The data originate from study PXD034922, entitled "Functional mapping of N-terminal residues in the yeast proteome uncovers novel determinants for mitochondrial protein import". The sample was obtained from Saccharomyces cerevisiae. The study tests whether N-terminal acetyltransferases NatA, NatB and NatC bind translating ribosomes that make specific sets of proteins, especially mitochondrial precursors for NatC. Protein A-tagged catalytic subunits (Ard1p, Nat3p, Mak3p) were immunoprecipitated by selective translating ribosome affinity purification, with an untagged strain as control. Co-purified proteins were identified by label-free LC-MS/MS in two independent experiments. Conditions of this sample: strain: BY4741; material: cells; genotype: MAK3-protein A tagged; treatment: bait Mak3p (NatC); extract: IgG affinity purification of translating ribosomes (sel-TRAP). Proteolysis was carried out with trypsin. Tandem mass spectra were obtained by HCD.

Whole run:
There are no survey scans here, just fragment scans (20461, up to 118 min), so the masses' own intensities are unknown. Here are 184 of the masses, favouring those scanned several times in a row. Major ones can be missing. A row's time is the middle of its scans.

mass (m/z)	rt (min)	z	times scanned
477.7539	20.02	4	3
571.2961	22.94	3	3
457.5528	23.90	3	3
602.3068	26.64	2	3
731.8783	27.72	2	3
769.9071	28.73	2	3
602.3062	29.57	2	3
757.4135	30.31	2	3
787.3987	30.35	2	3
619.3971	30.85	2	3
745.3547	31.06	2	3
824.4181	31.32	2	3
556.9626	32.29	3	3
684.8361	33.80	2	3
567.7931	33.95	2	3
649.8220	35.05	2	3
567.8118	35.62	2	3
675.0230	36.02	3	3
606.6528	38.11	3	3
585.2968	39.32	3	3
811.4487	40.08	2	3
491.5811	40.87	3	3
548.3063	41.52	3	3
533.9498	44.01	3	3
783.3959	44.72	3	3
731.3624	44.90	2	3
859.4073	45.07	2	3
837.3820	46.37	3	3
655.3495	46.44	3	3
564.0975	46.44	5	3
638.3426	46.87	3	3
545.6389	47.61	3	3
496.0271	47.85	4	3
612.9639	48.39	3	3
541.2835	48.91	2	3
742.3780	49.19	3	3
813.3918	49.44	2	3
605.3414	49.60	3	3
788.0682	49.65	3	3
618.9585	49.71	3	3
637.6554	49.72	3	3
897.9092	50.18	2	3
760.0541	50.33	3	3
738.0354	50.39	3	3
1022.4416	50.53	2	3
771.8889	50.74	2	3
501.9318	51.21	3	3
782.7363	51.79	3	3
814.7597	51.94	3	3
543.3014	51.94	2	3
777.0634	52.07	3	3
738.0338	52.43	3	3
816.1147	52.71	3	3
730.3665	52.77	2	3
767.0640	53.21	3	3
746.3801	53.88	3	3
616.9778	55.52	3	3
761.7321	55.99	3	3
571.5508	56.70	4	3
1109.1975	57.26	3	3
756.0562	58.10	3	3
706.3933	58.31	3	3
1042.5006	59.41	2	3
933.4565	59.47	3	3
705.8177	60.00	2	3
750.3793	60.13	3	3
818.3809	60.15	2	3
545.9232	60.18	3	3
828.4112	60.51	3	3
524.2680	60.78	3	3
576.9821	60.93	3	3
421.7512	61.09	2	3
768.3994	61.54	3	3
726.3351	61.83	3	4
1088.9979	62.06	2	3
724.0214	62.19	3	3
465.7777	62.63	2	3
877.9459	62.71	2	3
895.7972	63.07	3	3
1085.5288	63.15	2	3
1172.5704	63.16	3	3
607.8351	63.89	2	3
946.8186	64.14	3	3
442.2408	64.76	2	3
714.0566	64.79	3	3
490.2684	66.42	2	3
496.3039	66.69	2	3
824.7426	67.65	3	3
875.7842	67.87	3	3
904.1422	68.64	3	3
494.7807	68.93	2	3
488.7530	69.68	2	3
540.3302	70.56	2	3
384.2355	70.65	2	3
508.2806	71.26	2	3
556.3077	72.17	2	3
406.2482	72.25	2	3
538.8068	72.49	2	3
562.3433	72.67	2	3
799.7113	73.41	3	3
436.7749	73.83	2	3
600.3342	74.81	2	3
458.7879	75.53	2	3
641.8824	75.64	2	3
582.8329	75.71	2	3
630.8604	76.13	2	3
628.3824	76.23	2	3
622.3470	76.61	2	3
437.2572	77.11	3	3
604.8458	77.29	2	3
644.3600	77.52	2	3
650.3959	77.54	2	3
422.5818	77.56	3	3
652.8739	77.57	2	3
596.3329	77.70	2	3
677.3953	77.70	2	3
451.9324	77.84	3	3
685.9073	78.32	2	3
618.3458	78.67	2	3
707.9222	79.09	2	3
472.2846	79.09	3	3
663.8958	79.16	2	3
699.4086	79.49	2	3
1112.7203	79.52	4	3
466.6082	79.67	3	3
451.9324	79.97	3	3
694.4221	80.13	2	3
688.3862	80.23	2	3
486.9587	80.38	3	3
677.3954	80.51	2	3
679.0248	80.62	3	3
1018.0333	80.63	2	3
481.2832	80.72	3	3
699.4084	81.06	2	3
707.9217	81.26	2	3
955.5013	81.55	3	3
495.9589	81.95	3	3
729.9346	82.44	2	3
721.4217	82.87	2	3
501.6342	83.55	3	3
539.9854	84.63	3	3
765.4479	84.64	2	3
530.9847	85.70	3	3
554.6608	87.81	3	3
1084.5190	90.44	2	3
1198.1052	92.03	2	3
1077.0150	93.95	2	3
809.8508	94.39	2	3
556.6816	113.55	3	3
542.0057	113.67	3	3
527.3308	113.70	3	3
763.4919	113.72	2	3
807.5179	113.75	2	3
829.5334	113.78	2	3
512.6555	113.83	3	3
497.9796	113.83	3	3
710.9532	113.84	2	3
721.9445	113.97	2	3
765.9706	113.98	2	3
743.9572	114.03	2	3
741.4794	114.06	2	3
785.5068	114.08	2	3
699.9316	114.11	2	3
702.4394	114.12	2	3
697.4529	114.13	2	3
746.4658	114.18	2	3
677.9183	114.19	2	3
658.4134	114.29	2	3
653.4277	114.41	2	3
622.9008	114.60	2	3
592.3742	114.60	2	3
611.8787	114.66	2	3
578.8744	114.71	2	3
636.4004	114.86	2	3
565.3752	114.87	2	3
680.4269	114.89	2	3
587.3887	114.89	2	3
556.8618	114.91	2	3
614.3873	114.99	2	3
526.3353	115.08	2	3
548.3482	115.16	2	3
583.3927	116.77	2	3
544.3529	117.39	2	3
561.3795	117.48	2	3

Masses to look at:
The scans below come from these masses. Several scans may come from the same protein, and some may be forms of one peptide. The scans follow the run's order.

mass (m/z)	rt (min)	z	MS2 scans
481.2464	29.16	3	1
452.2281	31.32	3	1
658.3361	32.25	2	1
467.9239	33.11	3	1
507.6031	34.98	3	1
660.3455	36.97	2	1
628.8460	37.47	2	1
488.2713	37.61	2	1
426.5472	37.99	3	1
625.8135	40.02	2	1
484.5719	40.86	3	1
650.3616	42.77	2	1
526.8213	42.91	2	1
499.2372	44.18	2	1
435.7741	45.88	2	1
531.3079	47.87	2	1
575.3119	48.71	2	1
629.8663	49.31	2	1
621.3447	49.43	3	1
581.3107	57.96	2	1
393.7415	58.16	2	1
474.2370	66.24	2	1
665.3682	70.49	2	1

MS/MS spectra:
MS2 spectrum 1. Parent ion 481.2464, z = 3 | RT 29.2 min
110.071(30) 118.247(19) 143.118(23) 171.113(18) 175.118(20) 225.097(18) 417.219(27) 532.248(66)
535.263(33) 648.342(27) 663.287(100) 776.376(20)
Peptide candidates: {"HSVAASLLMDNQR": "99%"}
Source protein: MAP-homologous protein 1 (MHP1, P43638)
Ion assignments: 110.071 Imm-H, 143.118 int VA-CO, 171.113 int VA, 175.118 y1, 225.097 b2, 417.219 y3, 532.248 y4, 535.263 b6-H2O, 648.342 b7-H2O, 663.287 y5, 776.376 y6

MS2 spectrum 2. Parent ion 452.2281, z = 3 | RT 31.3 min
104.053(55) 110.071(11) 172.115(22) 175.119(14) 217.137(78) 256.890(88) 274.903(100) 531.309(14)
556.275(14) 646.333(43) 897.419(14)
Peptide candidates: {"MLNVNHDVAWR": "90%"}
Source protein: Protein CAF130 (CAF130, P53280)
Ion assignments: 104.053 Imm-M, 110.071 Imm-H, 175.119 y1, 217.137 a2, 531.309 y4, 646.333 y5, 897.419 y7

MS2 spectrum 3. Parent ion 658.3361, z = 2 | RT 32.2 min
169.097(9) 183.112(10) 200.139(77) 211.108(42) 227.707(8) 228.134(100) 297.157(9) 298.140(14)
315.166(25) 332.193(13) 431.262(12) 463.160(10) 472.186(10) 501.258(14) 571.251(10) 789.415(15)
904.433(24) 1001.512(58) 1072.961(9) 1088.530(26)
Peptide candidates: {"NLSPDMQVVANK": "90%"}
Source protein: Putative ATP-dependent RNA helicase ECM32 (ECM32, P32644)
Ion assignments: 200.139 a2, 211.108 b2-NH3, 228.134 b2, 297.157 b3-H2O, 298.140 b3-NH3, 315.166 b3, 332.193 y3, 431.262 y4, 472.186 int PDMQ, 501.258 y9 2+, 571.251 int PDMQV, 1001.512 y9, 1088.530 y10

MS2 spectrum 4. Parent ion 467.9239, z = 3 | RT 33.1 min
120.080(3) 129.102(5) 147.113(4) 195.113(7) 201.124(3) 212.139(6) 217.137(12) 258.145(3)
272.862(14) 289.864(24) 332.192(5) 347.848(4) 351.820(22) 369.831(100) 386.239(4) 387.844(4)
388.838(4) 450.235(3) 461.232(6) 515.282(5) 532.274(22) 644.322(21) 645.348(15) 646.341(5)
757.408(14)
Peptide candidates: {"KGSLEEIIAEGQK": "99%"}
Source protein: Large ribosomal subunit protein P2B (RPP2B, P02400)
Ion assignments: 129.102 y1-H2O, 147.113 y1, 258.145 b5 2+, 332.192 y3, 386.239 b4, 461.232 y4, 515.282 b5, 532.274 y5, 644.322 b6, 645.348 y6, 757.408 b7

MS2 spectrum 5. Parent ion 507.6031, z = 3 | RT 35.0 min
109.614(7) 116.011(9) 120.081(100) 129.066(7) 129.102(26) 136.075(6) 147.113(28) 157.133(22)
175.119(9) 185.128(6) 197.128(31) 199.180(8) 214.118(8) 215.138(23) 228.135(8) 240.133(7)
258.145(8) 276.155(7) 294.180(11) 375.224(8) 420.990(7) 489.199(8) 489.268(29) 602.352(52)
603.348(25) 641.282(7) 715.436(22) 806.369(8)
Peptide candidates: {"NEKDTAFIINVEK": "99%"}
Source protein: Putative ATP-dependent RNA helicase ECM32 (ECM32, P32644)
Ion assignments: 120.081 Imm-F, 129.102 y1-H2O, 147.113 y1, 214.118 int NV, 228.135 int IN, 258.145 y2-H2O, 276.155 y2, 375.224 y3, 489.268 y4, 602.352 y5, 715.436 y6, 806.369 b7

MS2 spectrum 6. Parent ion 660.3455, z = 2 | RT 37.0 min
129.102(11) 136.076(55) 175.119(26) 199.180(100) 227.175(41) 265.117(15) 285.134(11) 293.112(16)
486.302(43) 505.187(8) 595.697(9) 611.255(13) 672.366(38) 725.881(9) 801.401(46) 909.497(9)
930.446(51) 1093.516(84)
Peptide candidates: {"LIYEEGEPLTR": "99%"}
Source protein: Putative ATP-dependent RNA helicase ECM32 (ECM32, P32644)
Ion assignments: 136.076 Imm-Y, 175.119 y1, 199.180 a2, 227.175 b2, 265.117 int YE-CO, 293.112 int YE, 486.302 y4, 672.366 y6, 801.401 y7, 930.446 y8, 1093.516 y9

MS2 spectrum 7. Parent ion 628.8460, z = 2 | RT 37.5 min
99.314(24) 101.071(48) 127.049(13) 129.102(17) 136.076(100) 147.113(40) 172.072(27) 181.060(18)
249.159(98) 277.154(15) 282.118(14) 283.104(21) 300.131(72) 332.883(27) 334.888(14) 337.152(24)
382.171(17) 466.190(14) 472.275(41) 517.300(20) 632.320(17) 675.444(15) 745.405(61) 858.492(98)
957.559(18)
Peptide candidates: {"GNQVIIDELQK": "99%"}
Source protein: Anaphase-promoting complex subunit CDC27 (CDC27, P38042)
Ion assignments: 101.071 Imm-Q, 129.102 y1-H2O, 147.113 y1, 172.072 b2, 282.118 b3-H2O, 283.104 b3-NH3, 300.131 b3, 382.171 b4-NH3, 517.300 y4, 632.320 y5, 745.405 y6, 858.492 y7, 957.559 y8

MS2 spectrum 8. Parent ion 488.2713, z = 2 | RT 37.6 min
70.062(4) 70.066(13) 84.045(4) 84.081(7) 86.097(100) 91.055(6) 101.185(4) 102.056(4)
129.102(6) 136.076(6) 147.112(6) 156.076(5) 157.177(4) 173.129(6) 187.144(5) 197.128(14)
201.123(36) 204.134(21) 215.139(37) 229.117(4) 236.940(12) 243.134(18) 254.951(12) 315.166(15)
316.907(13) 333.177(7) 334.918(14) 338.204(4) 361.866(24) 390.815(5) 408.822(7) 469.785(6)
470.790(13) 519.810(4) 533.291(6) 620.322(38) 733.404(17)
Peptide candidates: {"ELLSSLEGK": "99%"}
Source protein: Large ribosomal subunit protein P2B (RPP2B, P02400)
Ion assignments: 84.045 Imm-E-H2O, 84.081 Imm-K-NH3, 86.097 Imm-L/I, 102.056 a1, 129.102 y1-H2O, 147.112 y1, 173.129 int LS-CO, 201.123 int LS, 204.134 y2, 215.139 a2, 243.134 b2, 315.166 y3-H2O, 333.177 y3, 338.204 b3-H2O, 533.291 y5, 620.322 y6, 733.404 y7

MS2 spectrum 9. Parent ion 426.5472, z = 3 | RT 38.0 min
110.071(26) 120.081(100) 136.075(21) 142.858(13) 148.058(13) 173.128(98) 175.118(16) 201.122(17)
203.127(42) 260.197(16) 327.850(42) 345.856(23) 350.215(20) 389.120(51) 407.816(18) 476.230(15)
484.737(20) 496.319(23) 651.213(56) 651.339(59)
Peptide candidates: no peptide assigned

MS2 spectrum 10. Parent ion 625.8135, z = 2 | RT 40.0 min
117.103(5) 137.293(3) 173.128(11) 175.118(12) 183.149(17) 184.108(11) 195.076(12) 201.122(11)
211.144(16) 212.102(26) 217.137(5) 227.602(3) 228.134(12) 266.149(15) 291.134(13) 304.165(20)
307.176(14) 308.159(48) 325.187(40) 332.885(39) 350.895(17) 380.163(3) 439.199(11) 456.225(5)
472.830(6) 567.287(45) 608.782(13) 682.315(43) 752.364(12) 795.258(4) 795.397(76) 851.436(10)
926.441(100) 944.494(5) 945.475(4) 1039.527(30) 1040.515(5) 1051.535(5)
Peptide candidates: {"NPLMLDTQYR": "99%"}
Source protein: Putative ATP-dependent RNA helicase ECM32 (ECM32, P32644)
Ion assignments: 175.118 y1, 183.149 int PL-CO, 184.108 a2, 195.076 b2-NH3, 211.144 int PL, 212.102 b2, 307.176 b3-H2O, 308.159 b3-NH3, 325.187 b3, 439.199 b4-NH3, 456.225 b4, 567.287 y4, 682.315 y5, 795.397 y6, 926.441 y7, 1039.527 y8

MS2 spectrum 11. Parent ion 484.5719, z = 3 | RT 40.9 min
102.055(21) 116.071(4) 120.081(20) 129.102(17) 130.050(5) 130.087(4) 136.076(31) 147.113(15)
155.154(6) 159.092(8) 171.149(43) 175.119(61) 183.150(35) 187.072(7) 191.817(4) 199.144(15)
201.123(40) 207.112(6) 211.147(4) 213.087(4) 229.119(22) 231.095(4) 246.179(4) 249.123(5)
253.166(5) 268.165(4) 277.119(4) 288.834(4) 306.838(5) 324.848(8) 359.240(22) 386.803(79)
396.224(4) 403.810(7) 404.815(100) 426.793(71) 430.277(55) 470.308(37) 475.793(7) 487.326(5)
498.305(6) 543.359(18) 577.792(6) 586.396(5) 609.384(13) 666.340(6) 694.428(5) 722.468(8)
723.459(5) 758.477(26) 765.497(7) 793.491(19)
Peptide candidates: {"FETDTEGEIAAIR": "90%"}
Source protein: C-1-tetrahydrofolate synthase, cytoplasmic (ADE3, P07245)
Ion assignments: 102.055 Imm-E, 120.081 Imm-F, 175.119 y1, 249.123 a2, 277.119 b2, 359.240 y3, 430.277 y4, 543.359 y5

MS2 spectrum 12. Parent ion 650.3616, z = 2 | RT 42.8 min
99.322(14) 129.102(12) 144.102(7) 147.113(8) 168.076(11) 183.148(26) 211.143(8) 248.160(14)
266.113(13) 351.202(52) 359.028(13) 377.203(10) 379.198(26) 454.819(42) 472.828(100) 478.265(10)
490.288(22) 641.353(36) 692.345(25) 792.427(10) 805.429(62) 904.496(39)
Peptide candidates: {"QGPIVLSDIETK": "99%"}
Source protein: Protein CAF130 (CAF130, P53280)
Ion assignments: 129.102 y1-H2O, 147.113 y1, 168.076 b2-H2O, 183.148 int PI-CO, 211.143 int PI, 248.160 y2, 266.113 b3-NH3, 377.203 y3, 379.198 b4-NH3, 478.265 b5-NH3, 490.288 y4, 641.353 precursor-H2O 2+, 692.345 y6, 792.427 b8-H2O, 805.429 y7, 904.496 y8

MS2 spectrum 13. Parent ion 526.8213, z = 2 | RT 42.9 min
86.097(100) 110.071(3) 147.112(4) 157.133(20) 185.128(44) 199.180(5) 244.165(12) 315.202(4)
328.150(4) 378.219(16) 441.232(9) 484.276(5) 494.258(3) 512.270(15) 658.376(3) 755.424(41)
Peptide candidates: {"IAIPTELAPK": "99%"}
Source protein: Protein SSD1 (SSD1, P24276)
Ion assignments: 86.097 Imm-L/I, 147.112 y1, 157.133 a2, 185.128 b2, 244.165 y2, 315.202 y3, 328.150 int PTE, 378.219 y7 2+, 441.232 int IPTE, 512.270 int PTELA, 658.376 y6, 755.424 y7

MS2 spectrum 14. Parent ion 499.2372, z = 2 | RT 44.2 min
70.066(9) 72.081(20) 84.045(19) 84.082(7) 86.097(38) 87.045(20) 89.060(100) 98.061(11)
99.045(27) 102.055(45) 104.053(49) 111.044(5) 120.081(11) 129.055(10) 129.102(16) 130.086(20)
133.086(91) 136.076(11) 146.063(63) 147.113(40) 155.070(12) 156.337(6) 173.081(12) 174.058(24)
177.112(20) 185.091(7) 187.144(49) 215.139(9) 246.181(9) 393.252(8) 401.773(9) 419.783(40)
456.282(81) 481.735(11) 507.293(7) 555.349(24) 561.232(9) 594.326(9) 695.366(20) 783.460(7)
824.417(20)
Peptide candidates: {"[Acetyl]-METSNFVK": "99%"}
Source protein: Ribosomal RNA-processing protein 1 (RRP1, P35178)
Ion assignments: 72.081 Imm-V, 84.045 Imm-E-H2O, 84.082 Imm-K-NH3, 102.055 Imm-E, 104.053 Imm-M, 120.081 Imm-F, 129.102 y1-H2O, 130.086 y1-NH3, 146.063 a1, 147.113 y1, 174.058 b1, 246.181 y2, 393.252 y3, 507.293 y4, 594.326 y5, 695.366 y6, 824.417 y7

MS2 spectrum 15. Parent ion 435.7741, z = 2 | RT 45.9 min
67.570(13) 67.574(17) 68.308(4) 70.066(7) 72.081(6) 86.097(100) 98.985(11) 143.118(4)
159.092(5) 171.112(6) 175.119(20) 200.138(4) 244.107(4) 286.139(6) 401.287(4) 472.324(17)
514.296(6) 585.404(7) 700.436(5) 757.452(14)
Peptide candidates: {"LGDLALLR": "99%"}
Source protein: Protein SSD1 (SSD1, P24276)
Ion assignments: 86.097 Imm-L/I, 143.118 a2, 171.112 b2, 175.119 y1, 286.139 b3, 401.287 y3, 472.324 y4, 585.404 y5, 700.436 y6, 757.452 y7

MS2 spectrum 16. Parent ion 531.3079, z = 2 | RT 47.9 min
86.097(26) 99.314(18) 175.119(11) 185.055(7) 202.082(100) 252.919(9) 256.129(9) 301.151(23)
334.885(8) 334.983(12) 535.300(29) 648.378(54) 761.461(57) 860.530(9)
Peptide candidates: {"SNVLLFNVR": "99%"}
Source protein: U3 small nucleolar RNA-associated protein 21 (UTP21, Q06078)
Ion assignments: 86.097 Imm-L/I, 175.119 y1, 185.055 b2-NH3, 202.082 b2, 301.151 b3, 535.300 y4, 648.378 y5, 761.461 y6, 860.530 y7

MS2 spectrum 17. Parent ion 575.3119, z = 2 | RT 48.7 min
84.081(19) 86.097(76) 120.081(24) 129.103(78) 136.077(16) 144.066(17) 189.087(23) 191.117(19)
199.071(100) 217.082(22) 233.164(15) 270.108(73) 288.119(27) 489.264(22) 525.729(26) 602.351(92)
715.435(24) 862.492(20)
Against scan 5, the neutral mass is about 371.18 Da lighter. The peaks in common include that scan's y4, y5 and y6.
Peptide candidates: {"DTAFIINVEK": "99%"}
Source protein: Putative ATP-dependent RNA helicase ECM32 (ECM32, P32644)
Ion assignments: 84.081 Imm-K-NH3, 86.097 Imm-L/I, 120.081 Imm-F, 129.103 y1-H2O, 189.087 a2, 199.071 b2-H2O, 217.082 b2, 270.108 b3-H2O, 288.119 b3, 489.264 y4, 602.351 y5, 715.435 y6

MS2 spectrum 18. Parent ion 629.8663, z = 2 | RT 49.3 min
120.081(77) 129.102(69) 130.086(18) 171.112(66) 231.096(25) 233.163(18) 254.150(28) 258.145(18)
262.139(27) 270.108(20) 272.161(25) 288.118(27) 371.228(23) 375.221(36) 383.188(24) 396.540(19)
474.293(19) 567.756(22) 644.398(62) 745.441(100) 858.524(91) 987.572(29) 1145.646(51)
Peptide candidates: {"IGTELTGLVIDK": "99%"}
Source protein: rRNA biogenesis protein RRP5 (RRP5, Q05022)
Ion assignments: 129.102 y1-H2O, 130.086 y1-NH3, 171.112 b2, 231.096 int TE, 254.150 b3-H2O, 262.139 y2, 270.108 int GTE-H2O, 272.161 b3, 288.118 int GTE, 371.228 int TGLV, 375.221 y3, 383.188 b4-H2O, 474.293 y4, 644.398 y6, 745.441 y7, 858.524 y8, 987.572 y9, 1145.646 y11

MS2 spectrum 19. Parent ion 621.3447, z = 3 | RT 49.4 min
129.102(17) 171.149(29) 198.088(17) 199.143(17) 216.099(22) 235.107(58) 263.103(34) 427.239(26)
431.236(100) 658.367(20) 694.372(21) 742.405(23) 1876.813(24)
Peptide candidates: {"VVSQSQIIFTTNIAAGGR": "60%"}
Source protein: Putative ATP-dependent RNA helicase ECM32 (ECM32, P32644), if the peptide is right
Ion assignments: 171.149 a2, 198.088 int SQ-H2O, 199.143 b2, 216.099 int SQ, 431.236 y5, 658.367 y7, 742.405 b7

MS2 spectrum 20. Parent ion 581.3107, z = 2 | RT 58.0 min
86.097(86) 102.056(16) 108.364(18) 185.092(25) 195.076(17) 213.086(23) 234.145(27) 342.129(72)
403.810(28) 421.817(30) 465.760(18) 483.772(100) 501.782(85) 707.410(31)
Peptide candidates: {"DPELVNFLSK": "90%"}
Source protein: F-actin capping regulator BSP1 (BSP1, Q06604)
Ion assignments: 86.097 Imm-L/I, 102.056 Imm-E, 185.092 a2, 195.076 b2-H2O, 213.086 b2, 234.145 y2, 342.129 b3, 707.410 y6

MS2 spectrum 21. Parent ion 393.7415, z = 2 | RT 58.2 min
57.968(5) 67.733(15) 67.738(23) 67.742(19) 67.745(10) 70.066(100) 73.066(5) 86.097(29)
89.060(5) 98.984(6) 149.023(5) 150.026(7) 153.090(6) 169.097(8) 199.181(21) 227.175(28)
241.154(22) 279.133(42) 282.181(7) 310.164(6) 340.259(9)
Peptide candidates: {"IIIPAPY": "75%"}
Source protein: Peptidyl-prolyl cis-trans isomerase (FPR3, P38911), if the peptide is right
Ion assignments: 70.066 Imm-P, 86.097 Imm-L/I, 169.097 int PA, 199.181 a2, 227.175 b2, 279.133 y2, 282.181 int IPA, 340.259 b3

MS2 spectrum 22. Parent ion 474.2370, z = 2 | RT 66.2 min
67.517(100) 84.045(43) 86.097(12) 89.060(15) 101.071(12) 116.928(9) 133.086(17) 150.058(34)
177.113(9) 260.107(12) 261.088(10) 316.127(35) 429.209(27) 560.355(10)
Peptide candidates: {"WELLQQM": "95%"}
Source protein: Keratin, type II cytoskeletal 2 epidermal (KRT2, P35908, Homo sapiens) (or a close relative), a common contaminant
Ion assignments: 84.045 Imm-E-H2O, 86.097 Imm-L/I, 101.071 Imm-Q, 150.058 y1, 260.107 y2-H2O, 261.088 y2-NH3, 316.127 b2, 429.209 b3

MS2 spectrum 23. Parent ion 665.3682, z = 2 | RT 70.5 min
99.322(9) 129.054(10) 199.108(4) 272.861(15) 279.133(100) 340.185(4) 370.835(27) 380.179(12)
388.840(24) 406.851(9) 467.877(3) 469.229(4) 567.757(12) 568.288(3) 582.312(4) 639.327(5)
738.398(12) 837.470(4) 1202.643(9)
Peptide candidates: {"VPLEEIGVITPY": "90%"}
Source protein: Putative ATP-dependent RNA helicase ECM32 (ECM32, P32644)
Ion assignments: 199.108 int TP, 279.133 y2, 340.185 int PLE, 380.179 y3, 469.229 int PLEE, 568.288 b5, 582.312 int PLEEI, 639.327 int PLEEIG, 738.398 b7, 837.470 b8

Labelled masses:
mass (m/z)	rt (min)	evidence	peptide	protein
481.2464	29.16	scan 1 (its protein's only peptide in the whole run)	HSVAASLLMDNQR	MHP1 (rests on one peptide)
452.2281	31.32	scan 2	MLNVNHDVAWR	CAF130
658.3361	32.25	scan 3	NLSPDMQVVANK	ECM32
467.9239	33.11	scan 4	KGSLEEIIAEGQK	RPP2B
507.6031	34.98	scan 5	NEKDTAFIINVEK	ECM32
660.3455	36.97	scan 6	LIYEEGEPLTR	ECM32
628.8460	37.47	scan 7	GNQVIIDELQK	CDC27
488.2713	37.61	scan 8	ELLSSLEGK	RPP2B
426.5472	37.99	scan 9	unassigned	-
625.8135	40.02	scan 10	NPLMLDTQYR	ECM32
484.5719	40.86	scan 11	FETDTEGEIAAIR	ADE3
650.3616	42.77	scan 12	QGPIVLSDIETK	CAF130
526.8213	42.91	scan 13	IAIPTELAPK	SSD1
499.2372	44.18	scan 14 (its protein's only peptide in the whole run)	[Acetyl]-METSNFVK	RRP1 (rests on one peptide)
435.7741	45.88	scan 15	LGDLALLR	SSD1
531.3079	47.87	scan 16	SNVLLFNVR	UTP21
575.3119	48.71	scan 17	DTAFIINVEK	ECM32
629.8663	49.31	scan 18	IGTELTGLVIDK	RRP5
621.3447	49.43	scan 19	VVSQSQIIFTTNIAAGGR (uncertain)	ECM32, if the peptide is right
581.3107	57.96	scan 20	DPELVNFLSK	BSP1
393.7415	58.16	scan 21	IIIPAPY (uncertain)	FPR3, if the peptide is right
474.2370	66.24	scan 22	WELLQQM	KRT2 of Homo sapiens (or a close relative), a contaminant
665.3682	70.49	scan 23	VPLEEIGVITPY	ECM32

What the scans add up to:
- Scans 2 and 12: 2 peptides of Protein CAF130 (CAF130, P53280). These scans cover residues 822-832 and 911-922 of its 1122 residues.
- Scans 3, 5, 6, 10, 17 and 23: 6 peptides of Putative ATP-dependent RNA helicase ECM32 (ECM32, P32644). These scans cover residues 456-466, 511-523, 752-763, 876-885 and 968-979 of its 1121 residues. Scan 19 may belong here too.
- Scans 4 and 8: 2 peptides of Large ribosomal subunit protein P2B (RPP2B, P02400). These scans cover residues 41-61 of its 110 residues.
- Scans 13 and 15: 2 peptides of Protein SSD1 (SSD1, P24276). These scans cover residues 594-603 and 902-909 of its 1250 residues.